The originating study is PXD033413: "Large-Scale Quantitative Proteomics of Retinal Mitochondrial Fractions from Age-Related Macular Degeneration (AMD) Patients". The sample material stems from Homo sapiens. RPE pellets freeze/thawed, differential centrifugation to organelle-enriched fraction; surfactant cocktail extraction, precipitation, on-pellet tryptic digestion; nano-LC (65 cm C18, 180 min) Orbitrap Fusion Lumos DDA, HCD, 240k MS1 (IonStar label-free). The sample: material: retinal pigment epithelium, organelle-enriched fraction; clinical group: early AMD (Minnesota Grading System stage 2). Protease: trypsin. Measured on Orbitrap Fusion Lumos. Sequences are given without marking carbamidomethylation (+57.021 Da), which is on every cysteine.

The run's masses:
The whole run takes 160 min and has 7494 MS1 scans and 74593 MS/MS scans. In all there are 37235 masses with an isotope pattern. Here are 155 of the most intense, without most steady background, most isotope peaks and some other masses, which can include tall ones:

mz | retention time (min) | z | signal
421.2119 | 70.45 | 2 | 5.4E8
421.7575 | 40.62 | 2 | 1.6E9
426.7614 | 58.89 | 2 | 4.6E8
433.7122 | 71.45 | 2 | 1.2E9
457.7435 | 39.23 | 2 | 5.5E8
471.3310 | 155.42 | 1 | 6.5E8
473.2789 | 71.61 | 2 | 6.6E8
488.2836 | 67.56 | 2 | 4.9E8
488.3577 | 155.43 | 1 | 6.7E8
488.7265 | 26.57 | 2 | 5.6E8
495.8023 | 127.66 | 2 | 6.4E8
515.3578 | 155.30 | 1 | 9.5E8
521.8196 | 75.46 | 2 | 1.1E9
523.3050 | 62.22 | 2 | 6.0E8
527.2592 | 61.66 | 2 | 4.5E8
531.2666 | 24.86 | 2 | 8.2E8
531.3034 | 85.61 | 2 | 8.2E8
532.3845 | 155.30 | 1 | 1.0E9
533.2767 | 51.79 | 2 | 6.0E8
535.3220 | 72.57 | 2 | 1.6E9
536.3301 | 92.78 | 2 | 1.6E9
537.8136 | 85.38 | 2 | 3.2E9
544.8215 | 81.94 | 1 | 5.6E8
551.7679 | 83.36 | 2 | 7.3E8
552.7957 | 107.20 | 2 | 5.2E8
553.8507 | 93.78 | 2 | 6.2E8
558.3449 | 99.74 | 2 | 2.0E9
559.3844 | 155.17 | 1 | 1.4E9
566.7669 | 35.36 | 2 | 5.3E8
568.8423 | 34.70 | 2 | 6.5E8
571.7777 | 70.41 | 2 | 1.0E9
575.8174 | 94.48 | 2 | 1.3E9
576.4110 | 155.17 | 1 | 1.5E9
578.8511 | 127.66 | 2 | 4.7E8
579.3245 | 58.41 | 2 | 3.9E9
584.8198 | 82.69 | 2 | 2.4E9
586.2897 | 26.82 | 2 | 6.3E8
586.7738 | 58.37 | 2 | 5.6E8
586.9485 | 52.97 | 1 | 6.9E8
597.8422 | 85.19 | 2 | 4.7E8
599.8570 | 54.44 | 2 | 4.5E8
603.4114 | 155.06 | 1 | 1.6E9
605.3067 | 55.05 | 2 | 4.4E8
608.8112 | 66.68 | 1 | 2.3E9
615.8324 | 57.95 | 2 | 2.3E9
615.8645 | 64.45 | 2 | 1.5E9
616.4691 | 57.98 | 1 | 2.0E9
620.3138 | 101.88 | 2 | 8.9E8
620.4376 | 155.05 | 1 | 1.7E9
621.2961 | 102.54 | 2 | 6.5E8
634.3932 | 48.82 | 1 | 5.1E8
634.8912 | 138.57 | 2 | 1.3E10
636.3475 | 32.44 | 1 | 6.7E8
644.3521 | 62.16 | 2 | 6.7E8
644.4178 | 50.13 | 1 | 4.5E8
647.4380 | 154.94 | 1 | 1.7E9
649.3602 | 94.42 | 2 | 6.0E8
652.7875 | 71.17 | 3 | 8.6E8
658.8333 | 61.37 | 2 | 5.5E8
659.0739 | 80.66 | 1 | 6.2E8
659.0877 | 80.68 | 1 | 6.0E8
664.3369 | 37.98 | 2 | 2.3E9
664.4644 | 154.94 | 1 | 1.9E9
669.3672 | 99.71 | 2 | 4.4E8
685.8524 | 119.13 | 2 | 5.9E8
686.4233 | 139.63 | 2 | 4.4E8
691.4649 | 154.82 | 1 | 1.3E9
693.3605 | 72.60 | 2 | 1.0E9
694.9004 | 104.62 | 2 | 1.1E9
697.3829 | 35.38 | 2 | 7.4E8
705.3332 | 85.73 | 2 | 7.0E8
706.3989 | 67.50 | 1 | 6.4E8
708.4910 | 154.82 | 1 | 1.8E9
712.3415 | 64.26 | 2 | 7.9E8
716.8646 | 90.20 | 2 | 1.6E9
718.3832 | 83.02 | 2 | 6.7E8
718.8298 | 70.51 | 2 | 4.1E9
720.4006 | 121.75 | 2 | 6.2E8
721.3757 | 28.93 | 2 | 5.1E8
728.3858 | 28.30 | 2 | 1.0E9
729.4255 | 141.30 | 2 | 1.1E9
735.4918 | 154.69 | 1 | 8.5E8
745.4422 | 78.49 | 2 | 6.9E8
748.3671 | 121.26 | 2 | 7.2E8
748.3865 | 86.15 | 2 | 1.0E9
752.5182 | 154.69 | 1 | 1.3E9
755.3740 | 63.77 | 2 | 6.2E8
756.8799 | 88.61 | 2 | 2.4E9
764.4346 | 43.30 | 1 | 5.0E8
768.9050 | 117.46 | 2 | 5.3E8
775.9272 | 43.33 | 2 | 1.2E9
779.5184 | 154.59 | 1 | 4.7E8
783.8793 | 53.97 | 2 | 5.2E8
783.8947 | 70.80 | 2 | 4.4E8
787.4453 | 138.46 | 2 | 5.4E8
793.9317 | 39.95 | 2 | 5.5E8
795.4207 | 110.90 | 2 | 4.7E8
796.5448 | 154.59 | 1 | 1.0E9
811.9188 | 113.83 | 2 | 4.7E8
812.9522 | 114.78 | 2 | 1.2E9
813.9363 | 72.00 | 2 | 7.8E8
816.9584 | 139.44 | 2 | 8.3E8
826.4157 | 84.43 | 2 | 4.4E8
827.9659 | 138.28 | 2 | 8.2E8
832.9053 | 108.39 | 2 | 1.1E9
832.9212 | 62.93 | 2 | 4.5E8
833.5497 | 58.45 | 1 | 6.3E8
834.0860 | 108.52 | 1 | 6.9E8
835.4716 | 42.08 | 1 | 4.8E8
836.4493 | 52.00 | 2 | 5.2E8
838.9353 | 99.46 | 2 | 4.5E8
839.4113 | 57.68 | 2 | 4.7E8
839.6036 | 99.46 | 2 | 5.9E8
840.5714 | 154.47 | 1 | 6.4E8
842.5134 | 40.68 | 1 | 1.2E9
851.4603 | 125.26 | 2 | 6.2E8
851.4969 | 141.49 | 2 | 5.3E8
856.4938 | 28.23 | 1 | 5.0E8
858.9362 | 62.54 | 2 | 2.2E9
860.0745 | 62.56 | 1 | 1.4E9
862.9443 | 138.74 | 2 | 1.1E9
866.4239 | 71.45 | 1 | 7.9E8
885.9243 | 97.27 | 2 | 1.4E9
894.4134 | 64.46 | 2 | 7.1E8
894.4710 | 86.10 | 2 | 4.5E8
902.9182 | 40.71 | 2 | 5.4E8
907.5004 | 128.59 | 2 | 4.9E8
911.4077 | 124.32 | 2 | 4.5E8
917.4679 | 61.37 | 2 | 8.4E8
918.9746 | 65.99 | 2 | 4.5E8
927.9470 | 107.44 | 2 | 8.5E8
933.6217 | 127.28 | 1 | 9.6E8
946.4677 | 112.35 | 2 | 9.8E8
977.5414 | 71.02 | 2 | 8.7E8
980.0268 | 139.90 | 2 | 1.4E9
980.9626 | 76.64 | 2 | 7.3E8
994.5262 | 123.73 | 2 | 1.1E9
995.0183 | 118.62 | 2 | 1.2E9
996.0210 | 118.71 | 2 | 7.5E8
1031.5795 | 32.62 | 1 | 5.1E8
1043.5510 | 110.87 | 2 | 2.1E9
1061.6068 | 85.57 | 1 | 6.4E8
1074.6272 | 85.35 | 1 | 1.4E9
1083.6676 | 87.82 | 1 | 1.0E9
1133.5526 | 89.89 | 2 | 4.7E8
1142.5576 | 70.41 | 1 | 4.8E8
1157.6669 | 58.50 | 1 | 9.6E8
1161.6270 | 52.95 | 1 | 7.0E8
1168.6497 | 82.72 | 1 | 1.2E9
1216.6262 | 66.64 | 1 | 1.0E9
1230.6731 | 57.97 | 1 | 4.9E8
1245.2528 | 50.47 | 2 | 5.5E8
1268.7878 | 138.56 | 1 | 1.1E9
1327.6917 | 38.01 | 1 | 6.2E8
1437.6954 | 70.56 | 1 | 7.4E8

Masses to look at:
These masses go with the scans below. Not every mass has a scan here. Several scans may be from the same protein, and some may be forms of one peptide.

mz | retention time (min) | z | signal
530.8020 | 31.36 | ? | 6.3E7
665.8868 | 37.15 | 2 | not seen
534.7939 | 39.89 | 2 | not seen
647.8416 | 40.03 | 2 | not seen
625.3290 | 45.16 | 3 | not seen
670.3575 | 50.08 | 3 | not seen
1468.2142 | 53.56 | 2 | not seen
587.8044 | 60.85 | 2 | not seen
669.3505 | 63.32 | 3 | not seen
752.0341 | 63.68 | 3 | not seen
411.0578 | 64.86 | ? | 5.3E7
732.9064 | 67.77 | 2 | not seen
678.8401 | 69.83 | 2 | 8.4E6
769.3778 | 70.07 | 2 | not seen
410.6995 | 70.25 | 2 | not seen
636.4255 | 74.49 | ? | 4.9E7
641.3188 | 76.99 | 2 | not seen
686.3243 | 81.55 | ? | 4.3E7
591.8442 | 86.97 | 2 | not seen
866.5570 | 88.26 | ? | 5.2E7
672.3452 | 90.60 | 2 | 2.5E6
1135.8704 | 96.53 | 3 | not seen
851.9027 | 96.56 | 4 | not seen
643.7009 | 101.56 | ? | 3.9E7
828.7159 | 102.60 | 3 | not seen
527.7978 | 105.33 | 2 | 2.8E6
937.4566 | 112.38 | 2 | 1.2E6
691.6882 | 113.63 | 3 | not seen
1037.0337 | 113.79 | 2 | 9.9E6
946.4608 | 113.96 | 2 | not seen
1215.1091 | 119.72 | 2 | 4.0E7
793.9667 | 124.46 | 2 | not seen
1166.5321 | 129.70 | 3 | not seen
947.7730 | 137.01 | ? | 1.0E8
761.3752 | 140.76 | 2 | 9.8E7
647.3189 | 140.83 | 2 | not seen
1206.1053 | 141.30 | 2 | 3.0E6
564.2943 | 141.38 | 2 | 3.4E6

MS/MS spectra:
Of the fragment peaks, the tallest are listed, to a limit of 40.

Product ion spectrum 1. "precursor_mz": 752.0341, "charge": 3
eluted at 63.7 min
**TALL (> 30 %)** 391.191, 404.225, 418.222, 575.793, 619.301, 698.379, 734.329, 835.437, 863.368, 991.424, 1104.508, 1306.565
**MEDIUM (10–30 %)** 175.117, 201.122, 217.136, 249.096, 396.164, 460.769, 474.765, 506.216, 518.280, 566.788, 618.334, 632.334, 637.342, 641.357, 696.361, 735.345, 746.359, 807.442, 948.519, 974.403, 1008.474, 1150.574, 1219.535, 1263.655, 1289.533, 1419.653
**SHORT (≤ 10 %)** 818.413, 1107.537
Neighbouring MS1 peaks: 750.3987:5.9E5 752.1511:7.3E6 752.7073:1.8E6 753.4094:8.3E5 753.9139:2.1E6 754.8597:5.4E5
Proposed sequence: IRELEGHISDLQEDLDSER
Confidence: 0.99
Close rivals: nothing close
Explained peaks: y1 +R (175.12) | y3 +SE (391.19) | y4 +D (506.22) | y5 +L (619.30) | y6 +D (734.33) | y7 +E (863.37) | y8 +Q (991.42) | y9 +L (1104.51) | y10 +D (1219.54) | y11 +S (1306.57) | y12 +I (1419.65) | b5 (641.36) | b6 +G (698.38) | b7 +H (835.44) | b7++ (418.22) | b8 +I (948.52) | b8++ (474.77) | b9++ +S (518.28) | b10 +D (1150.57) | b10++ (575.79) | b11 +L (1263.66) | b11++ (632.33) | b12++ +Q (696.36) | y8-NH3 (974.40) | y11-NH3 (1289.53) | b7-NH3 (818.41) | b10-H2O++ (566.79) | a7 (807.44) | precursor-NH3+++ (746.36) | int(IS) (201.12)

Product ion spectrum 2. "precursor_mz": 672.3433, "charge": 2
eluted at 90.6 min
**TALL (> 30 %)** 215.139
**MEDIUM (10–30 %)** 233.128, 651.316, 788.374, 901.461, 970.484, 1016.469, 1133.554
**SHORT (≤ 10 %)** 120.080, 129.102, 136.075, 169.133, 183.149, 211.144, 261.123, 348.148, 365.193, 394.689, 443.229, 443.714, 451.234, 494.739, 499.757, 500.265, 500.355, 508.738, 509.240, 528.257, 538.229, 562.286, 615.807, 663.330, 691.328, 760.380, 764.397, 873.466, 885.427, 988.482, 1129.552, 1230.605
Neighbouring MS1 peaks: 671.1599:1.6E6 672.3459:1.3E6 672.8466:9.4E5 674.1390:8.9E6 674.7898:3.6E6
Proposed sequence: IPYYNIHPMPV
Confidence: 0.99
Close rivals: nothing close
Explained peaks: y2 +PV (215.14) | y4 +PM (443.23) | y8 (970.48) | y9 +Y (1133.55) | y10 +P (1230.61) | y10++ (615.81) | b2 +IP (211.14) | b5 +YYN (651.32) | b6 +I (764.40) | b7 +H (901.46) | b7++ (451.23) | b8++ +P (499.76) | b9 +M (1129.55) | a2 (183.15) | a7 (873.47) | precursor-H2O++ (663.33) | int(PY-CO) (233.13) | int(PY) (261.12) | int(NIH) (365.19) | int(YNIH) (528.26) | int(PYYN) (538.23) | int(PYYNIH) (788.37) | Imm-Y (136.08)

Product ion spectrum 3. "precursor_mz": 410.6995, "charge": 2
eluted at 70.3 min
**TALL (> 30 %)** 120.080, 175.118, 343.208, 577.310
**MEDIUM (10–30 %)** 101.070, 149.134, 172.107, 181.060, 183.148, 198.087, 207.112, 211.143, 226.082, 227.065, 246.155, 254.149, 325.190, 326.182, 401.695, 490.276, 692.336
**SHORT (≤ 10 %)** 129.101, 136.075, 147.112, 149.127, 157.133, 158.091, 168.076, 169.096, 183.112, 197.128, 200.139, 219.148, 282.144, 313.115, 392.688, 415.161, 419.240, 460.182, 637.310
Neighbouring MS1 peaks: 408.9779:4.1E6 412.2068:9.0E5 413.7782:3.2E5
Proposed sequence: QDSFPAR
Confidence: 0.99
Close rivals: nothing close
Explained peaks: y1 +R (175.12) | y2 +A (246.16) | y3 +P (343.21) | y4 +F (490.28) | y5 +S (577.31) | y6 +D (692.34) | y1-NH3 (158.09) | y3-NH3 (326.18) | b2-H2O (226.08) | b2-NH3 (227.07) | b3-H2O (313.12) | b4-H2O (460.18) | a1 (101.07) | precursor-H2O++ (401.70) | int(PA) (169.10) | Imm-F (120.08)

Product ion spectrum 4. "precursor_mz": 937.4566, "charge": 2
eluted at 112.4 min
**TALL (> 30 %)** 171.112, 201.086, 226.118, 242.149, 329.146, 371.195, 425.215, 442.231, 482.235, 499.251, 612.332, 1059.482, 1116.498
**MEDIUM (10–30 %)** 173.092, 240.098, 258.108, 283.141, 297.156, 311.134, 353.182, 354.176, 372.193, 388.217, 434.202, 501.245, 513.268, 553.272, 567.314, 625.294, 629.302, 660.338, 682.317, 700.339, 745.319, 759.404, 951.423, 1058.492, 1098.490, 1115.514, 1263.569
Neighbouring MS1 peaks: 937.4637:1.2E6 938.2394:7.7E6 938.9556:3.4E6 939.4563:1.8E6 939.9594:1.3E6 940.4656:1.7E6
Proposed sequence: AVAEQLFGPQAQAENT(-h2o)AF
Confidence: 0.35
Close rivals: nothing close
Explained peaks: y4 (434.20) | y10 (1058.49) | y11 +G (1115.51) | b2 +AV (171.11) | b3 +A (242.15) | b4 +E (371.20) | b5 +Q (499.25) | b6 +L (612.33) | b7 +F (759.40) | y7-NH3 (745.32) | y11-NH3 (1098.49) | b4-H2O (353.18) | int(GPQ) (283.14) | int(PQA) (297.16) | int(AEQ-H2O) (311.13) | int(AEQ) (329.15) | int(GPQA) (354.18) | int(PQAQ) (425.22) | int(AEQL) (442.23) | int(PQAQAE) (625.29)

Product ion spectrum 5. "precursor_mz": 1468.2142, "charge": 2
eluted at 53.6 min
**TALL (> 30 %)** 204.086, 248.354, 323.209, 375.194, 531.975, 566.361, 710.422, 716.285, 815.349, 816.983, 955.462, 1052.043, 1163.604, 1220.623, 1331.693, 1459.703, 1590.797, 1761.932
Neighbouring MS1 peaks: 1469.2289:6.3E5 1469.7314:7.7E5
Proposed sequence: AESSSGGGTVPSSAGILEQGPSPGDGSPPKPK
Confidence: 0.60
Close rivals: nothing close
Explained peaks: y5 (566.36) | y7 +GS (710.42) | y12 (1163.60) | y13 +G (1220.62) | y16 +LEQ (1590.80) | y22++ (1052.04) | b9-H2O (716.29) | b10-H2O (815.35) | precursor-NH3++ (1459.70) | int(PPK) (323.21)

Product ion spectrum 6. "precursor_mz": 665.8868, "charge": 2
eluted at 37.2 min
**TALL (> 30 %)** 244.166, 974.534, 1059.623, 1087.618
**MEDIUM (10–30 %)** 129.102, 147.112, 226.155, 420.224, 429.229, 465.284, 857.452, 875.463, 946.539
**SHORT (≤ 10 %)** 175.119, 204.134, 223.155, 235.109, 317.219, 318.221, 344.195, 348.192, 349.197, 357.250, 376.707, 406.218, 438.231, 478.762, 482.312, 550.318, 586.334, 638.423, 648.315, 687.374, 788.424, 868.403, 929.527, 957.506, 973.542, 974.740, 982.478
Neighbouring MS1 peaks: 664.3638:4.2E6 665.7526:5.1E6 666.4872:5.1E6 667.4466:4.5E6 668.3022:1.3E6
Proposed sequence: RQTSLTTSVIPK
Confidence: 0.99
Close rivals: nothing close
Explained peaks: y1 +K (147.11) | y2 +P (244.17) | y3 +I (357.25) | b5 (586.33) | b6 +T (687.37) | b6++ (344.20) | b7 +T (788.42) | b8 +S (875.46) | b8++ (438.23) | b9 +V (974.53) | b10 +I (1087.62) | y1-H2O (129.10) | y2-H2O (226.16) | b8-H2O (857.45) | b8-H2O++ (429.23) | b9-NH3 (957.51) | b9-H2O++ (478.76) | a9 (946.54) | a10 (1059.62)

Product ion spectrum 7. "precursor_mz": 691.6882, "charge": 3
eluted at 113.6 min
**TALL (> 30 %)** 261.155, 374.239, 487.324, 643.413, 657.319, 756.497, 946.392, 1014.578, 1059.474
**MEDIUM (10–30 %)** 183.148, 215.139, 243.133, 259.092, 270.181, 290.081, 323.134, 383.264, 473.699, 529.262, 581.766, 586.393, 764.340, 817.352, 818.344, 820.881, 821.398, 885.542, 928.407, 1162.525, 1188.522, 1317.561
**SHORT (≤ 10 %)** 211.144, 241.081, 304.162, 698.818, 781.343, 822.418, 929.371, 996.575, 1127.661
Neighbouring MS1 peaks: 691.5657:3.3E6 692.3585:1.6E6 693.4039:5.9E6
Proposed sequence: KGDEVQCEIEELGVIINK
Confidence: 0.99
Close rivals: nothing close
Explained peaks: y2 +NK (261.16) | y3 +I (374.24) | y4 +I (487.32) | y5 +V (586.39) | y6 +G (643.41) | y7 +L (756.50) | y8 +E (885.54) | y9 +E (1014.58) | y10 +I (1127.66) | b5 (529.26) | b6 +Q (657.32) | b7 +C (817.35) | b8 +E (946.39) | b8++ (473.70) | b9 +I (1059.47) | b10 +E (1188.52) | b11 +E (1317.56) | y9-H2O (996.58) | b8-NH3 (929.37) | int(EI-CO) (215.14) | int(EE-H2O) (241.08) | int(EI) (243.13) | int(EE) (259.09) | int(LGV) (270.18) | int(CE) (290.08) | int(LGVI) (383.26)

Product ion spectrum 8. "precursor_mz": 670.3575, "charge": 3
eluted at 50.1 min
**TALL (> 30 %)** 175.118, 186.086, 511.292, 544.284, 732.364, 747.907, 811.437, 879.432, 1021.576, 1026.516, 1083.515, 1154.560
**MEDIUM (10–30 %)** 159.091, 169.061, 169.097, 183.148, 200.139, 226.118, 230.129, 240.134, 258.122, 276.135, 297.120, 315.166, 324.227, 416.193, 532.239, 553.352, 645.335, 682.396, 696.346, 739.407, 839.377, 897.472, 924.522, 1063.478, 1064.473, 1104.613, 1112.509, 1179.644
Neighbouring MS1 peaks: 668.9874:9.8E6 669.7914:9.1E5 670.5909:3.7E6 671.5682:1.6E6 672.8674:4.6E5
Proposed sequence: WAEKPAFGTPLEEHLKR
Confidence: 0.99
Close rivals: nothing close
Explained peaks: y1 +R (175.12) | y4 +HLK (553.35) | y5 +E (682.40) | y6 +E (811.44) | y7 +L (924.52) | y8 +P (1021.58) | y8++ (511.29) | y10 +GT (1179.64) | y13++ +PAF (747.91) | b2 +WA (258.12) | y3-NH3++ (200.14) | y9-H2O (1104.61) | a2 (230.13) | int(AFG) (276.14) | Imm-W (159.09)

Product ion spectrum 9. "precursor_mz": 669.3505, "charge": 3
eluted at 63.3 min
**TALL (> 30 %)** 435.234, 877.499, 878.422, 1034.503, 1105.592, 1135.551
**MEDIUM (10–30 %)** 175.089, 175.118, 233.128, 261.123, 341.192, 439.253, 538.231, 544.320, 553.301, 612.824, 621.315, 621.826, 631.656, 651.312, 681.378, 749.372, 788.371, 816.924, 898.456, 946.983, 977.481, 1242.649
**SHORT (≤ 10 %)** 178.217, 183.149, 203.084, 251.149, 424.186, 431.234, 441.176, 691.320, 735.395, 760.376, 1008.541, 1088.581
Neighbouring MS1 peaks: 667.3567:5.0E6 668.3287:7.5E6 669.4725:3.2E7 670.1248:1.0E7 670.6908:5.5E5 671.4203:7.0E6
Against scan 2, this peptide measures about 662.36 Da heavier. The peaks in common include that scan's b5. Moved by the same mass, divided by the ion's charge: that scan's y2 to 877.50 (y7 here), y4 to 1105.59 (y9 here), y10++ to 946.98 (y15++ here).
Proposed sequence: IPYYNIHPMPVHLQQR
Confidence: 0.99
Close rivals: nothing close
Explained peaks: y1 +R (175.12) | y3 +QQ (431.23) | y4 +L (544.32) | y5 +H (681.38) | y5++ (341.19) | y7 +PV (877.50) | y7++ (439.25) | y8 +M (1008.54) | y9 +P (1105.59) | y9++ (553.30) | y10 +H (1242.65) | y10++ (621.83) | y12++ +NI (735.40) | y13++ +Y (816.92) | y14++ +Y (898.46) | y15++ +P (946.98) | y15+++ (631.66) | b5 (651.31) | a2 (183.15) | int(PY-CO) (233.13) | int(IH) (251.15) | int(PY) (261.12) | int(PYY) (424.19) | int(YYN) (441.18) | int(PYYN) (538.23) | int(PYYNIH) (788.37)
Looks chimeric with: AMTGVEQWPYR (2+, m/z 669.32): b2 (203.08) | y3 (435.23) | y4 (621.32) | y5 (749.37) | y7 (977.48) | y8 (1034.50) | y9 (1135.55)

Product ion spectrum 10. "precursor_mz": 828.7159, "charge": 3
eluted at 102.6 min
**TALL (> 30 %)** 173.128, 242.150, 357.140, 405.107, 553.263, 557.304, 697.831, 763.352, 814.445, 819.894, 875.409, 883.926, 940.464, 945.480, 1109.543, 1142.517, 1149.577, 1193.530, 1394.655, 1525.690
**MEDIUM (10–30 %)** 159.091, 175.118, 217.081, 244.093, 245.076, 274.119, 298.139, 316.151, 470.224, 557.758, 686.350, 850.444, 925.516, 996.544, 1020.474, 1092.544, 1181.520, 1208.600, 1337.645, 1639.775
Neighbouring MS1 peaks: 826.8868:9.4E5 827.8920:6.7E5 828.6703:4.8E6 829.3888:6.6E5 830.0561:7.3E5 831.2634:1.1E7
Proposed sequence: VTDECIQIMGGMGFMKEPGVER
Confidence: 0.99
Close rivals: nothing close
Explained peaks: y1 +R (175.12) | y5 (557.30) | y6 +E (686.35) | y7 +K (814.45) | y8 +M (945.48) | y9 +F (1092.54) | y10 +G (1149.58) | y12 +GM (1337.65) | y13 +G (1394.66) | y13++ (697.83) | y14 +M (1525.69) | y14++ (763.35) | y15++ +I (819.89) | y16++ +Q (883.93) | y17++ +I (940.46) | y18++ +C (1020.47) | y20++ +DE (1142.52) | b3 +VTD (316.15) | y16-NH3++ (875.41) | b3-H2O (298.14) | a2 (173.13) | int(TD) (217.08) | int(IQ) (242.15) | int(DE) (245.08) | int(CI) (274.12) | int(DEC) (405.11)

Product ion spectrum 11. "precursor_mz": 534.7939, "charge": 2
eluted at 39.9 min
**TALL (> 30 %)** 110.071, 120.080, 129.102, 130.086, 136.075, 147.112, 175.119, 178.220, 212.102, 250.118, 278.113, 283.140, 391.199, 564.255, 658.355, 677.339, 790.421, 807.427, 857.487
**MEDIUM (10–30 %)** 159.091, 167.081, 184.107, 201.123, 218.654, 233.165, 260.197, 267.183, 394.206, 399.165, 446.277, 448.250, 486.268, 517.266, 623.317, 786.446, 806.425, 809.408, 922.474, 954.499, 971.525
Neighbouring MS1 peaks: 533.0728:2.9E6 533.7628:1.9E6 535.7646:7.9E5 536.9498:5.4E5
Proposed sequence: PNAKPDWLK
Confidence: 0.99
Close rivals: nothing close
Explained peaks: y1 +K (147.11) | y2 +L (260.20) | y3 +W (446.28) | y5 +PD (658.36) | y6 +K (786.45) | y7 +A (857.49) | y8 +N (971.53) | y8++ (486.27) | b2 +PN (212.10) | b3 +A (283.14) | b6 +KPD (623.32) | b8 +WL (922.47) | y1-H2O (129.10) | y1-NH3 (130.09) | y8-NH3 (954.50) | b4-NH3 (394.21) | a2 (184.11) | int(PDW) (399.17) | Imm-W (159.09)

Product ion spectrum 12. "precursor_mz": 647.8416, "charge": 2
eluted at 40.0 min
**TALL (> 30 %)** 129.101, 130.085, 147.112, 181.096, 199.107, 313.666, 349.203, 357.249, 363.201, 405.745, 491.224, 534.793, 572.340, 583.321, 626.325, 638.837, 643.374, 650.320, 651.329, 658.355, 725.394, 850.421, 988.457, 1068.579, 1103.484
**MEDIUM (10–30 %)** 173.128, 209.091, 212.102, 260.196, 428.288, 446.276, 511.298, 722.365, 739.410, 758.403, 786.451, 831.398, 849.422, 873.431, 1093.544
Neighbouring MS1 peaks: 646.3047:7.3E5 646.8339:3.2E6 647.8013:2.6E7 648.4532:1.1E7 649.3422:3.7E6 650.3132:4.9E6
Relative to scan 11, the neutral mass is about 226.10 Da heavier. Shared peaks include scan 11's y1, y2, y3, y5 and y6.
Proposed sequence: EPPNAKPDWLK
Confidence: 0.99
Close rivals: nothing close
Explained peaks: y1 +K (147.11) | y2 +L (260.20) | y3 +W (446.28) | y5 +PD (658.36) | y6 +K (786.45) | y9 +PNA (1068.58) | y9++ (534.79) | y10++ +P (583.32) | y1-H2O (129.10) | y1-NH3 (130.09) | b2-H2O (209.09) | b5-H2O (491.22) | b8-H2O (831.40) | a2 (199.11) | precursor-H2O++ (638.84) | int(PN) (212.10)

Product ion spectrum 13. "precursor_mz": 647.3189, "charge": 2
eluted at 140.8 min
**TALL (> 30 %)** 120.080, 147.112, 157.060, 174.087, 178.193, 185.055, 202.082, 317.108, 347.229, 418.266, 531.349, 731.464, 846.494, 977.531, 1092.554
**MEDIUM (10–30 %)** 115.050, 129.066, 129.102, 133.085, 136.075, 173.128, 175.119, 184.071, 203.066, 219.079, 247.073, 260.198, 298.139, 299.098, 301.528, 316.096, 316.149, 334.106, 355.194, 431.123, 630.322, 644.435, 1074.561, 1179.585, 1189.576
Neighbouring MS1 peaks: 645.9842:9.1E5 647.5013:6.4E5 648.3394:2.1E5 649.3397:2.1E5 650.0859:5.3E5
Proposed sequence: NSDMDSILASLK
Confidence: 0.99
Close rivals: nothing close
Explained peaks: y1 +K (147.11) | y2 +L (260.20) | y3 +S (347.23) | y4 +A (418.27) | y5 +L (531.35) | y6 +I (644.44) | y7 +S (731.46) | y8 +D (846.49) | y9 +M (977.53) | y10 +D (1092.55) | y11 +S (1179.59) | b2 +NS (202.08) | b3 +D (317.11) | y1-H2O (129.10) | y10-H2O (1074.56) | b2-H2O (184.07) | b2-NH3 (185.06) | b3-H2O (299.10) | b4-NH3 (431.12) | a2 (174.09) | int(SD) (203.07) | int(DM-CO) (219.08) | int(DM) (247.07) | int(DSI-H2O) (298.14) | int(SDM-H2O) (316.10) | int(DSI) (316.15) | int(SDM) (334.11)

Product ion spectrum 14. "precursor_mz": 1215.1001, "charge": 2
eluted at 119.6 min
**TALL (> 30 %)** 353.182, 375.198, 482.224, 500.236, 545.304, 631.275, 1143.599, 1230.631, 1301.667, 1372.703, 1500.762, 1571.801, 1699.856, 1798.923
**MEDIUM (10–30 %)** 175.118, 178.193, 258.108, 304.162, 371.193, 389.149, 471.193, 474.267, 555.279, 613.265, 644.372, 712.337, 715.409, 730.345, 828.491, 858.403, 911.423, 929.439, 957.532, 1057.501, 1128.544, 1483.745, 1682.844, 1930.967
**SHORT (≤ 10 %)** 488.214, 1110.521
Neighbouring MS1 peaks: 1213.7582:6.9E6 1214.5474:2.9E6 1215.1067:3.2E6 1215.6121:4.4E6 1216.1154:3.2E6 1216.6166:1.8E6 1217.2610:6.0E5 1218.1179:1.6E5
Proposed sequence: ELQEMVQAQAASGEELAVAVAER
Confidence: 0.99
Close rivals: nothing close
Explained peaks: y1 +R (175.12) | y2 +E (304.16) | y3 +A (375.20) | y4 +V (474.27) | y5 +A (545.30) | y6 +V (644.37) | y7 +A (715.41) | y8 +L (828.49) | y9 +E (957.53) | y11 +GE (1143.60) | y12 +S (1230.63) | y13 +A (1301.67) | y14 +A (1372.70) | y15 +Q (1500.76) | y16 +A (1571.80) | y17 +Q (1699.86) | y18 +V (1798.92) | b3 +ELQ (371.19) | b4 +E (500.24) | b5 +M (631.28) | b6 +V (730.35) | b7 +Q (858.40) | b8 +A (929.44) | b9 +Q (1057.50) | b10 +A (1128.54) | y15-NH3 (1483.75) | y17-NH3 (1682.84) | b3-H2O (353.18) | b4-H2O (482.22) | b5-H2O (613.27) | b6-H2O (712.34) | b8-H2O (911.42) | b10-H2O (1110.52) | int(QE) (258.11) | int(QEM) (389.15) | int(QEMV) (488.21)

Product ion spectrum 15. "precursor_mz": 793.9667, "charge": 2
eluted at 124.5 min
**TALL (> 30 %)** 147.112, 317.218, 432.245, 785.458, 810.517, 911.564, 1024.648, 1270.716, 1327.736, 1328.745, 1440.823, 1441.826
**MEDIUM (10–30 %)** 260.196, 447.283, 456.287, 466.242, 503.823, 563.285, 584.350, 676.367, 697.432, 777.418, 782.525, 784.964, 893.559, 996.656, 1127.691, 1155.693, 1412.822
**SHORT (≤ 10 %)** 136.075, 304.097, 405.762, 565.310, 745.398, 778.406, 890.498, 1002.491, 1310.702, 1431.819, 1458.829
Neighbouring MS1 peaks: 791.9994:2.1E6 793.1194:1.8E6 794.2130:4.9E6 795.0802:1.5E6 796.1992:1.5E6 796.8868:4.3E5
Proposed sequence: RIVSQLLTLMDGLK
Confidence: 0.99
Close rivals: nothing close
Explained peaks: y1 +K (147.11) | y2 +L (260.20) | y3 +G (317.22) | y4 +D (432.25) | y5 +M (563.29) | y6 +L (676.37) | y7 +T (777.42) | y8 +L (890.50) | b4 (456.29) | b5 +Q (584.35) | b6 +L (697.43) | b7 +L (810.52) | b7++ (405.76) | b8 +T (911.56) | b9 +L (1024.65) | b10 +M (1155.69) | b11 +D (1270.72) | b12 +G (1327.74) | b13 +L (1440.82) | y13-H2O (1412.82) | b8-H2O (893.56) | b8-H2O++ (447.28) | b9-H2O++ (503.82) | b12-NH3 (1310.70) | a7 (782.53) | a9 (996.66) | a10 (1127.69) | precursor-H2O++ (784.96) | precursor-NH3++ (785.46) | int(MDG) (304.10) | b12 13C (1328.75) | b13 13C (1441.83)

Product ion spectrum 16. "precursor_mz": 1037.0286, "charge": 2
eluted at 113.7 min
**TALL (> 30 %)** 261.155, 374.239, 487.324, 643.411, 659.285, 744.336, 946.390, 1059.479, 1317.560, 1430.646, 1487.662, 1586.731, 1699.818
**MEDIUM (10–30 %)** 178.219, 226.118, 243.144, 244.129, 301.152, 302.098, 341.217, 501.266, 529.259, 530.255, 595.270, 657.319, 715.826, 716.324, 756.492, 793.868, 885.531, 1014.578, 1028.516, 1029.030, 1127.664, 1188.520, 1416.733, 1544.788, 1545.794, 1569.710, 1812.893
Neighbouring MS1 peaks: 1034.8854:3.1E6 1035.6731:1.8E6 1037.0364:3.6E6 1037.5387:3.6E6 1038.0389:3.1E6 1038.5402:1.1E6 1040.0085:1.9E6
The same neutral mass as scan 7, in a different charge state and at about the same time. Recurring here: scan 7's y2, y3, y4, y6, y7, y8, y9 and y10.
Proposed sequence: KGDEVQCEIEELGVIINK
Confidence: 0.99
Close rivals: nothing close
Explained peaks: y2 +NK (261.16) | y3 +I (374.24) | y4 +I (487.32) | y6 +GV (643.41) | y7 +L (756.49) | y8 +E (885.53) | y9 +E (1014.58) | y10 +I (1127.66) | y12 +CE (1416.73) | y13 +Q (1544.79) | b3 +KGD (301.15) | b5 +EV (529.26) | b6 +Q (657.32) | b8 +CE (946.39) | b9 +I (1059.48) | b10 +E (1188.52) | b11 +E (1317.56) | b11++ (659.29) | b12 +L (1430.65) | b12++ (715.83) | b13 +G (1487.66) | b13++ (744.34) | b14 +V (1586.73) | b14++ (793.87) | b15 +I (1699.82) | b16 +I (1812.89) | y2-H2O (243.14) | y2-NH3 (244.13) | b14-NH3 (1569.71) | a5 (501.27) | precursor-NH3++ (1028.52) | int(GDE) (302.10) | int(IIN) (341.22) | b12++ 13C (716.32) | y13 13C (1545.79)

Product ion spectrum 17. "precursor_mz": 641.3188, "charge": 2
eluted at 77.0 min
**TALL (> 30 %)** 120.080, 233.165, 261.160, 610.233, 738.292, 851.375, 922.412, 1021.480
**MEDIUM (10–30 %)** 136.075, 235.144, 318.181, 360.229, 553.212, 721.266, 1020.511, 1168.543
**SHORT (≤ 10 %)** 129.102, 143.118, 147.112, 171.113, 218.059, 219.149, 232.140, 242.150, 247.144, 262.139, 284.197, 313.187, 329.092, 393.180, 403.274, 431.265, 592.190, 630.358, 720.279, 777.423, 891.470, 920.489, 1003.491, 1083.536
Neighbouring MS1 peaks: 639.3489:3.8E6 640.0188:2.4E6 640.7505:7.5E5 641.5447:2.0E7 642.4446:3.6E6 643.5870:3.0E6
Proposed sequence: LFVALQGCMDK
Confidence: 0.99
Close rivals: nothing close
Explained peaks: y1 +K (147.11) | y2 +D (262.14) | y3 +M (393.18) | y4 +C (553.21) | y5 +G (610.23) | y6 +Q (738.29) | y7 +L (851.38) | y8 +A (922.41) | y9 +V (1021.48) | y10 +F (1168.54) | b2 +LF (261.16) | b3 +V (360.23) | b4 +A (431.27) | y1-H2O (129.10) | y6-H2O (720.28) | y6-NH3 (721.27) | a2 (233.17) | a4 (403.27) | int(VA-CO) (143.12) | int(VA) (171.11) | int(GC) (218.06) | int(FV-CO) (219.15) | int(LQ) (242.15) | int(FV) (247.14) | int(VAL) (284.20) | int(ALQ) (313.19) | int(FVA) (318.18) | Imm-F (120.08)

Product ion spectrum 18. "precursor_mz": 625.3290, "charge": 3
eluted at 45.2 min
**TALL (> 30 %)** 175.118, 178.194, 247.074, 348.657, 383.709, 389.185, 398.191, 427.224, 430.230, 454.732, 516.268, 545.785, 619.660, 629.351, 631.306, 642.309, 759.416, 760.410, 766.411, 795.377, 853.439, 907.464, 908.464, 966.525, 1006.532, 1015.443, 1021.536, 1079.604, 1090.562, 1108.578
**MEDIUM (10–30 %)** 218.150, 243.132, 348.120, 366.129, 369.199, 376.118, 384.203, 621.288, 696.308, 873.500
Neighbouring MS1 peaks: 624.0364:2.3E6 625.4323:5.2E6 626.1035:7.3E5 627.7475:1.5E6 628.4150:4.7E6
Proposed sequence: ERDAHSVLLSHIFHGR
Confidence: 0.99
Close rivals: nothing close
Explained peaks: y1 +R (175.12) | y3 +HG (369.20) | y4 +F (516.27) | y5 +I (629.35) | y6 +H (766.41) | y6++ (383.71) | y7 +S (853.44) | y7++ (427.22) | y8 +L (966.53) | y9 +L (1079.60) | b6 (696.31) | b6++ (348.66) | b7 +V (795.38) | b7++ (398.19) | b8 +L (908.46) | b8++ (454.73) | b9 +L (1021.54) | b10 +S (1108.58) | b7-H2O++ (389.19) | b10-H2O (1090.56) | b10-H2O++ (545.79) | precursor-NH3+++ (619.66)

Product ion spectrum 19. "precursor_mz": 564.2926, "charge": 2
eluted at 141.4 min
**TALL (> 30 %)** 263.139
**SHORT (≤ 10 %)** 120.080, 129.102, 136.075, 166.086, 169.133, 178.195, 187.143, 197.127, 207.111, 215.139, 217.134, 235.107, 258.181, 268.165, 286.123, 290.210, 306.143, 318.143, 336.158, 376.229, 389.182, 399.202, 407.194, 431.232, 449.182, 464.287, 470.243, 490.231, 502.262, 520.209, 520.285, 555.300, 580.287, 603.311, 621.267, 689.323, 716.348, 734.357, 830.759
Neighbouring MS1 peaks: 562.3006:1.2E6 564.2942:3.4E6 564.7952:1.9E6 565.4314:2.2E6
Proposed sequence: LTAYAMTIPF
Confidence: 0.99
Close rivals: nothing close
Explained peaks: y1 +F (166.09) | y2 +P (263.14) | y3 +I (376.23) | b2 +LT (215.14) | b2-H2O (197.13) | b3-H2O (268.17) | b4-H2O (431.23) | b5-H2O (502.26) | b7-H2O (734.36) | a2 (187.14) | a3 (258.18) | int(AY-CO) (207.11) | int(AY) (235.11) | int(AYA) (306.14) | int(TAY-H2O) (318.14) | int(TAY) (336.16) | int(TAYA) (407.19) | Imm-F (120.08) | Imm-Y (136.08)

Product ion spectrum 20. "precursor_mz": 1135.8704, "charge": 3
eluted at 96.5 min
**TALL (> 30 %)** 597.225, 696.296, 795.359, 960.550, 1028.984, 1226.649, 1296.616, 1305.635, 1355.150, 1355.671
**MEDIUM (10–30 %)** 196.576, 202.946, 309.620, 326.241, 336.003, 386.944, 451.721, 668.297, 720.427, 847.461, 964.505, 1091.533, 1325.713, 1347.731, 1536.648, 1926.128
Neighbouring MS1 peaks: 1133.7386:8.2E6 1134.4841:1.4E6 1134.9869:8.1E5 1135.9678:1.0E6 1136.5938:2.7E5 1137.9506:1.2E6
Proposed sequence: ESDQHVVPTAPDTEADNCIVHELTGQSSVLR at M+1
Confidence: 0.60
Close rivals: nothing close
Explained peaks: y8 (847.46) | y9 +L (960.55) | y11 +HE (1226.65) | y12 +V (1325.71) | y24++ (1305.64) | y25++ +V (1355.15) | b5 (597.23) | b6 +V (696.30) | b7 +V (795.36) | y24-H2O++ (1296.62) | a6 (668.30)

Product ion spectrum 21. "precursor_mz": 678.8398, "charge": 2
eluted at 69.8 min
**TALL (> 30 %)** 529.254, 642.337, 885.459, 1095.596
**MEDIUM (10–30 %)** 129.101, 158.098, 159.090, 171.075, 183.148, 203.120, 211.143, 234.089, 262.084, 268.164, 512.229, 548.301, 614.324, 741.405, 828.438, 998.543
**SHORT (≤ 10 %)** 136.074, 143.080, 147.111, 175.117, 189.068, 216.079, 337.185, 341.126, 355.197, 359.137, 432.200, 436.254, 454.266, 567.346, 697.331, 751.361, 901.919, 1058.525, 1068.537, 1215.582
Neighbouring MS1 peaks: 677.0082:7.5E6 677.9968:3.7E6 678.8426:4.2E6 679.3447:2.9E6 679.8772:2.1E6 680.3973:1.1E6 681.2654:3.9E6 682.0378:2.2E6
Proposed sequence: CTPLGSVLPPCR
Confidence: 0.99
Close rivals: nothing close
Explained peaks: y1 +R (175.12) | y3 +PC (432.20) | y5 +LP (642.34) | y6 +V (741.41) | y8 +GS (885.46) | y9 +L (998.54) | y10 +P (1095.60) | y10++ (548.30) | b2 +CT (262.08) | b3 +P (359.14) | y4-NH3 (512.23) | b3-H2O (341.13) | b7-H2O (697.33) | a2 (234.09) | int(PL-CO) (183.15) | int(PL) (211.14) | int(PLG) (268.16) | int(PLGS) (355.20) | int(PLGSV) (454.27) | int(PLGSVL) (567.35)

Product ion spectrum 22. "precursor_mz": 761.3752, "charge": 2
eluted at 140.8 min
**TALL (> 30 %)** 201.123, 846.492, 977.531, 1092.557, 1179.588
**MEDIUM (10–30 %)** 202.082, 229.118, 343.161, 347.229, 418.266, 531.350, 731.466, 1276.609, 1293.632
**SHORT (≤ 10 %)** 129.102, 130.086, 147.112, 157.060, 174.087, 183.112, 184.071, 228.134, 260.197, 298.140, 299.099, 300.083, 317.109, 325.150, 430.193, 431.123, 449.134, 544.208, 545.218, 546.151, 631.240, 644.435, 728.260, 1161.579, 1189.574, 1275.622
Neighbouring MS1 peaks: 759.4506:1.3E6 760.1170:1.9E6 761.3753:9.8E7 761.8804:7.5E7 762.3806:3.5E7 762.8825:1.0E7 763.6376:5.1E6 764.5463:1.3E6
Against scan 13, the neutral mass is about 228.11 Da heavier. Recurring here: scan 13's y4, y5, y6, y7, y8, y9, y10 and y11. Moved by the same mass: scan 13's b2 to 430.19 (b4 here), b3 to 545.22 (b5 here).
Proposed sequence: DLNSDMDSILASLK
Confidence: 0.99
Close rivals: nothing close
Explained peaks: y1 +K (147.11) | y2 +L (260.20) | y3 +S (347.23) | y4 +A (418.27) | y5 +L (531.35) | y6 +I (644.44) | y7 +S (731.47) | y8 +D (846.49) | y9 +M (977.53) | y10 +D (1092.56) | y11 +S (1179.59) | y12 +N (1293.63) | b2 +DL (229.12) | b3 +N (343.16) | b4 +S (430.19) | b5 +D (545.22) | y1-H2O (129.10) | y1-NH3 (130.09) | y11-H2O (1161.58) | y12-H2O (1275.62) | y12-NH3 (1276.61) | b3-H2O (325.15) | a2 (201.12) | int(NS-CO) (174.09) | int(NS-H2O) (184.07) | int(NS) (202.08) | int(LN) (228.13) | int(NSD-H2O) (299.10) | int(NSD) (317.11) | int(SDMD) (449.13)

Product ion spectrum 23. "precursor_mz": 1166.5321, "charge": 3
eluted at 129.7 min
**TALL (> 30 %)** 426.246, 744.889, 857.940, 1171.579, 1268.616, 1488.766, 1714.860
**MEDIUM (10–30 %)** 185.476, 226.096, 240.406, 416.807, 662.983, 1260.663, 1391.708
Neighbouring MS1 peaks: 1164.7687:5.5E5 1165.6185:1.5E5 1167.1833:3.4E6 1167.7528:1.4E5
Proposed sequence: AEAAKSEELSCEMEGNLEHLPPPPM(ox)EVLMDK
Confidence: 0.30
Close rivals: nothing close
Explained peaks: none made

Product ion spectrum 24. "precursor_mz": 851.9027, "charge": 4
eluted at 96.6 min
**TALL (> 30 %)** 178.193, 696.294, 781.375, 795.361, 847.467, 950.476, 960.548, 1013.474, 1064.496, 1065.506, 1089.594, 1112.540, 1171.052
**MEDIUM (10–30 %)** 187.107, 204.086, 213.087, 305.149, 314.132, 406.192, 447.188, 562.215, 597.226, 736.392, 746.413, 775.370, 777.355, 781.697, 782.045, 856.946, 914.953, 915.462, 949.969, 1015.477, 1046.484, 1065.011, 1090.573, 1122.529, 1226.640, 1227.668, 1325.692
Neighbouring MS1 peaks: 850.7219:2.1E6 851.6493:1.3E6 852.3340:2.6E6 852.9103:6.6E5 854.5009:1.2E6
Proposed sequence: ESDQHVVPTAPDTEADNCIVHELTGQSSVLR
Confidence: 0.90
Close rivals: nothing close
Explained peaks: y7 (746.41) | y8 +T (847.47) | y9 +L (960.55) | y10 +E (1089.59) | y11 +H (1226.64) | y12 +V (1325.69) | y15++ +NCI (856.95) | y17++ +AD (949.97) | y19++ +TE (1065.01) | y20++ +D (1122.53) | y21++ +P (1171.05) | b5 (597.23) | b6 +V (696.29) | b7 +V (795.36) | b10 +PTA (1064.50) | b7-H2O (777.36) | b10-H2O (1046.48) | int(SV) (187.11) | int(PD) (213.09) | int(PDT) (314.13) | y17++ 13C (950.48) | y19++ 13C (1065.51)

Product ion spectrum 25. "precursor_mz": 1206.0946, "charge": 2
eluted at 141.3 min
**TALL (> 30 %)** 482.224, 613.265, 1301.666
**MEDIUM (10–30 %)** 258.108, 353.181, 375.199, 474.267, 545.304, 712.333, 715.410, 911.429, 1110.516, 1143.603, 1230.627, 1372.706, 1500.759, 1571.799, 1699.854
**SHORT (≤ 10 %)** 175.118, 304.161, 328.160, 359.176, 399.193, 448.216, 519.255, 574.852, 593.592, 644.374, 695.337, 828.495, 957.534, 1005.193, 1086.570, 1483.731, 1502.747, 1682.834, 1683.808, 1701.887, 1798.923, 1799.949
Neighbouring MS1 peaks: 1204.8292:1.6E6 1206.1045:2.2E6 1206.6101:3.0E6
Compared with scan 14, this peptide measures about 18.01 Da lighter. Shared peaks include scan 14's y11, y12, y13, y14, y15, y16, y17 and y18. Moved by the same mass: scan 14's b3 to 353.18, b4 to 482.22, b5 to 613.27, b6 to 712.33, b8 to 911.43.
Proposed sequence: (pyro)-ELQEMVQAQAASGEELAVAVAER
Confidence: 0.75
Close rivals: nothing close
Explained peaks: y1 +R (175.12) | y2 +E (304.16) | y3 +A (375.20) | y4 +V (474.27) | y5 +A (545.30) | y6 +V (644.37) | y7 +A (715.41) | y8 +L (828.50) | y9 +E (957.53) | y10 +E (1086.57) | y11 +G (1143.60) | y12 +S (1230.63) | y13 +A (1301.67) | y14 +A (1372.71) | y15 +Q (1500.76) | y16 +A (1571.80) | y17 +Q (1699.85) | y18 +V (1798.92) | b3 +(pyro)-ELQ (353.18) | b4 +E (482.22) | b5 +M (613.27) | b6 +V (712.33) | b8 +QA (911.43) | b10 +QA (1110.52) | y15-NH3 (1483.73) | y17-NH3 (1682.83) | int(QE) (258.11) | int(QAQ) (328.16) | int(MVQ) (359.18)

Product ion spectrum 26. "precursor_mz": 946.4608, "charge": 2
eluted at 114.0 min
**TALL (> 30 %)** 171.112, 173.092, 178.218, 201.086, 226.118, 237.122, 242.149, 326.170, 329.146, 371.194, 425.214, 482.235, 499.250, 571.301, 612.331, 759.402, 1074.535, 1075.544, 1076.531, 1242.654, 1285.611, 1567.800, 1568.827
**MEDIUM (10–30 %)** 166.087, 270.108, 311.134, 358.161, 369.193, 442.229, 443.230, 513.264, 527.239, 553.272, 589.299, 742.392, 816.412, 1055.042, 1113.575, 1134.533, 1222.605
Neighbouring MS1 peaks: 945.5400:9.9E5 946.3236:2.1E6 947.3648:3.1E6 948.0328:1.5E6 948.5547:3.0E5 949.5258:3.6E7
Proposed sequence: AVAEQLFGPQAQAENTAF
Confidence: 0.99
Close rivals: nothing close
Explained peaks: y1 +F (166.09) | y2 +A (237.12) | b2 +AV (171.11) | b3 +A (242.15) | b4 +E (371.19) | b5 +Q (499.25) | b6 +L (612.33) | b7 +F (759.40) | b12-H2O (1222.61) | int(AEQ-H2O) (311.13) | int(AEQ) (329.15) | int(PQAQ) (425.21) | int(AEQL) (442.23)

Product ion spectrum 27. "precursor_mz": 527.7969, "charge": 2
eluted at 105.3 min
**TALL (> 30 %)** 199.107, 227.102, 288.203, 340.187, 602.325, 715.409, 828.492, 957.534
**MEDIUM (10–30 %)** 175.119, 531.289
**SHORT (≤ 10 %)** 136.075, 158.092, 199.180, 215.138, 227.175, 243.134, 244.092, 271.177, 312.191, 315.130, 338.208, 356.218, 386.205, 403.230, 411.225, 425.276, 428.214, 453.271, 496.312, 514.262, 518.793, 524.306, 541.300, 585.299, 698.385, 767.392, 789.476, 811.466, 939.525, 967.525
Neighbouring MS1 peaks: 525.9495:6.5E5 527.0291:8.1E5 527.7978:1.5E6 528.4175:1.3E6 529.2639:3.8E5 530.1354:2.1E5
Proposed sequence: PELKLDPSR
Confidence: 0.55
Close rivals: EPLLKDPSR (confidence 0.15)
Explained peaks, taking the likeliest candidate: y1 +R (175.12) | y6 (715.41) | y7 +L (828.49) | y8 +E (957.53) | b2 +PE (227.10) | b3 +L (340.19) | y1-NH3 (158.09) | y6-NH3 (698.39) | y7-NH3 (811.47) | y8-H2O (939.53) | a2 (199.11) | a3 (312.19) | precursor-H2O++ (518.79) | int(EL-CO) (215.14) | int(EL) (243.13)

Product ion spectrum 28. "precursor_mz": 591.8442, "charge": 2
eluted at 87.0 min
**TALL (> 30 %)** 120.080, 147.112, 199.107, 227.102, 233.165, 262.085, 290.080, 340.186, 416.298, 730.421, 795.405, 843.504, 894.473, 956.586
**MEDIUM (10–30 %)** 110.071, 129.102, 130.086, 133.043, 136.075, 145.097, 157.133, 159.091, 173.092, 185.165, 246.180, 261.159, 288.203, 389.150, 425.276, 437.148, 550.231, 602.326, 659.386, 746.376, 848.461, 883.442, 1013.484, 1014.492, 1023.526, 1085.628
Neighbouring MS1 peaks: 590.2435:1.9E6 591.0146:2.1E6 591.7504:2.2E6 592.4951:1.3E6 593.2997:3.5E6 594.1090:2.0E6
Proposed sequence: PELKLDPSRK
Confidence: 0.55
Close rivals: EPLKLDPSRK (confidence 0.15)
The order of two neighbouring residues is in doubt.
Explained peaks, taking the likeliest candidate: y1 +K (147.11) | y5 (602.33) | y7 +KL (843.50) | y8 +L (956.59) | y9 +E (1085.63) | b2 +PE (227.10) | b3 +L (340.19) | y1-H2O (129.10) | y1-NH3 (130.09) | a2 (199.11)

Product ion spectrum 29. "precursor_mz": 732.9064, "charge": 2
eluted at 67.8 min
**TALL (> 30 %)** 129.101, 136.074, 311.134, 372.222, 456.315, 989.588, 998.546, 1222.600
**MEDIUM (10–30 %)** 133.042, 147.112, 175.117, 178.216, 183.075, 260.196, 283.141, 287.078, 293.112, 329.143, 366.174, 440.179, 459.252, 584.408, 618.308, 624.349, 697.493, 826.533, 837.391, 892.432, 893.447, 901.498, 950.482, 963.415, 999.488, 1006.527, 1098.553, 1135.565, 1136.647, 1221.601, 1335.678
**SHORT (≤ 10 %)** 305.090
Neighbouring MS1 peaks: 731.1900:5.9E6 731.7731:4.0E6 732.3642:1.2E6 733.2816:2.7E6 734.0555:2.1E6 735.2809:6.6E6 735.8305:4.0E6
Proposed sequence: EAQFYEIKPLVK
Confidence: 0.98
Close rivals: nothing close
Explained peaks: y1 +K (147.11) | y4 +PLV (456.32) | y5 +K (584.41) | y6 +I (697.49) | y7 +E (826.53) | y8 +Y (989.59) | b3 +EAQ (329.14) | y1-H2O (129.10) | y10-NH3++ (624.35) | b2-H2O (183.08) | b3-H2O (311.13) | int(FYE) (440.18) | Imm-Y (136.07)

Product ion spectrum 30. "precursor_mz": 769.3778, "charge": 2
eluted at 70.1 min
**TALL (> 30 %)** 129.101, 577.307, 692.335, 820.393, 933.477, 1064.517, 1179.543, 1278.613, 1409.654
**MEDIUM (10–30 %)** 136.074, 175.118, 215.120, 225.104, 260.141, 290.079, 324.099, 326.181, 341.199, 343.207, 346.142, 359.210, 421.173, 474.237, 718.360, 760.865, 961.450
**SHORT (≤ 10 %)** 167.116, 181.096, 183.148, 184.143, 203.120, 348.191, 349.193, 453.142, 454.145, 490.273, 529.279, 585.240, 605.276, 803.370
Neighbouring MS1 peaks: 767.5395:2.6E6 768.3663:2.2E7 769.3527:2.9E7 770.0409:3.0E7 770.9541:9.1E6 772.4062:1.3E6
Compared with scan 3, the neutral mass is about 717.36 Da heavier. The peaks in common include that scan's y1, y3, y4, y5 and y6.
Proposed sequence: KMVDMLQDSFPAR
Confidence: 0.99
Close rivals: nothing close
Explained peaks: y1 +R (175.12) | y3 +PA (343.21) | y4 +F (490.27) | y5 +S (577.31) | y6 +D (692.34) | y7 +Q (820.39) | y8 +L (933.48) | y9 +M (1064.52) | y10 +D (1179.54) | y11 +V (1278.61) | y12 +M (1409.65) | b2 +KM (260.14) | b3 +V (359.21) | b4 +D (474.24) | b5 +M (605.28) | b6 +L (718.36) | b8 +QD (961.45) | y3-NH3 (326.18) | y7-NH3 (803.37) | b3-H2O (341.20) | precursor-NH3++ (760.87) | int(MVD) (346.14)

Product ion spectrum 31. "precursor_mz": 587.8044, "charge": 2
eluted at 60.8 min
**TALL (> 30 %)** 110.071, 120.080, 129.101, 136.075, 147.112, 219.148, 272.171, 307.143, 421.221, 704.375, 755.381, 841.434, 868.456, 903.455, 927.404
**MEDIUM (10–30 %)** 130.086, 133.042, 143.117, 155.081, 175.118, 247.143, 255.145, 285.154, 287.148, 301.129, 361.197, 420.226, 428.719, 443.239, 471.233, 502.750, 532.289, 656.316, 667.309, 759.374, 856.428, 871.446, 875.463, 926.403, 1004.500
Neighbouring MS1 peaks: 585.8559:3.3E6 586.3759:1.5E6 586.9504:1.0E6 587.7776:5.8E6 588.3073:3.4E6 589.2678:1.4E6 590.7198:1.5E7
Proposed sequence: GLYHGQVLCK
Confidence: 0.99
Close rivals: nothing close
Explained peaks: y1 +K (147.11) | y2 +C (307.14) | y3 +L (420.23) | y6 +GQV (704.38) | y7 +H (841.43) | y7++ (421.22) | y8 +Y (1004.50) | y8++ (502.75) | b4 (471.23) | b6 +GQ (656.32) | b7 +V (755.38) | b8 +L (868.46) | y1-H2O (129.10) | y1-NH3 (130.09) | a2 (143.12) | a4 (443.24) | int(GQV) (285.15) | int(YH) (301.13) | Imm-H (110.07) | Imm-C(cam) (133.04) | Imm-Y (136.08)

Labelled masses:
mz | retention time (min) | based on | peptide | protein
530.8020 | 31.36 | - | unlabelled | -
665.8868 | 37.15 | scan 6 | RQTSLTTSVIPK | SEL1L3
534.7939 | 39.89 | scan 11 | PNAKPDWLK | NDUFC1
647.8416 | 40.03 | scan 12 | EPPNAKPDWLK | NDUFC1
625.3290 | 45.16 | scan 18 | ERDAHSVLLSHIFHGR | H6PD
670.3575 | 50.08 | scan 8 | WAEKPAFGTPLEEHLKR | ARHGAP17
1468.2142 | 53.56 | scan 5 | AESSSGGGTVPSSAGILEQGPSPGDGSPPKPK (uncertain) | ARHGAP17, if the peptide is right
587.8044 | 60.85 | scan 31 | GLYHGQVLCK | HADHA
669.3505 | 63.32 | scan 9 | IPYYNIHPMPVHLQQR | H6PD
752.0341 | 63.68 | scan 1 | IRELEGHISDLQEDLDSER | MYH11
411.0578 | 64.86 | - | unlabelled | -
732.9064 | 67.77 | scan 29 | EAQFYEIKPLVK | KCTD14
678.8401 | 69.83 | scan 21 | CTPLGSVLPPCR | MFRP
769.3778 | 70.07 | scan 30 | KMVDMLQDSFPAR | RLBP1
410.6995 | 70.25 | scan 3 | QDSFPAR | RLBP1 (or a close relative)
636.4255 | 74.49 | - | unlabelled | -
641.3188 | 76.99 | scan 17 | LFVALQGCMDK | ACADVL
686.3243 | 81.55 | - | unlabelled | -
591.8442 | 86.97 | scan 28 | PELKLDPSRK (uncertain) | -
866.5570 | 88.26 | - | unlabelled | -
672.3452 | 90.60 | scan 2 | IPYYNIHPMPV | H6PD
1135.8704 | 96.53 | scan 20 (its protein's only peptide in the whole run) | ESDQHVVPTAPDTEADNCIVHELTGQSSVLR at M+1 (uncertain) | PIEZO1, if the peptide is right (rests on one peptide)
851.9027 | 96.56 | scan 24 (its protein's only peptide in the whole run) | ESDQHVVPTAPDTEADNCIVHELTGQSSVLR | PIEZO1 (rests on one peptide)
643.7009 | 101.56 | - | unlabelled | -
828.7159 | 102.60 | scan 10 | VTDECIQIMGGMGFMKEPGVER | ACADVL
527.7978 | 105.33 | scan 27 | PELKLDPSR (uncertain) | -
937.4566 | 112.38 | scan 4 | AVAEQLFGPQAQAENT(-h2o)AF (only a guess) | RLBP1, if the peptide is right
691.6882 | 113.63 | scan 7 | KGDEVQCEIEELGVIINK | FAHD2A (or a close relative)
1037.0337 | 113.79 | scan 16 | KGDEVQCEIEELGVIINK | FAHD2A (or a close relative)
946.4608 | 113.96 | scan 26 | AVAEQLFGPQAQAENTAF | RLBP1
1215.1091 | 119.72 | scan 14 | ELQEMVQAQAASGEELAVAVAER | RLBP1
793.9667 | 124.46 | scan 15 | RIVSQLLTLMDGLK | VCP
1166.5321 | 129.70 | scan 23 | AEAAKSEELSCEMEGNLEHLPPPPM(ox)EVLMDK (only a guess) | -
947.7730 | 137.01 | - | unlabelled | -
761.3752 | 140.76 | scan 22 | DLNSDMDSILASLK | HADHA
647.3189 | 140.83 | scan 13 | NSDMDSILASLK | HADHA
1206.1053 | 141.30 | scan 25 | (pyro)-ELQEMVQAQAASGEELAVAVAER (uncertain) | RLBP1, if the peptide is right
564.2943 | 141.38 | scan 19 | LTAYAMTIPF | HADHA

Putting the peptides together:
- Scans 2, 9 and 18: 3 peptides of GDH/6PGL endoplasmic bifunctional protein (H6PD, O95479). These scans cover residues 454-469 and 646-661 of its 791 residues.
- Scans 3, 14, 26 and 30: 4 peptides of Retinaldehyde-binding protein 1 (RLBP1, P12271). These scans cover residues 65-87, 222-234 and 300-317 of its 317 residues. 1 of the peptides could also come from a close relative. Scans 4 and 25 may belong here too.
- Scans 10 and 17: 2 peptides of Very long-chain specific acyl-CoA dehydrogenase, mitochondrial (ACADVL, P49748). These scans cover residues 429-450 and 470-480 of its 655 residues.
- Scans 11 and 12: 2 peptides of NADH dehydrogenase [ubiquinone] 1 subunit C1, mitochondrial (NDUFC1, O43677). These scans cover residues 33-43 of its 76 residues.
- Scans 13, 19, 22 and 31: 4 peptides of Trifunctional enzyme subunit alpha, mitochondrial (HADHA, P40939). These scans cover residues 268-277, 341-350 and 647-660 of its 763 residues.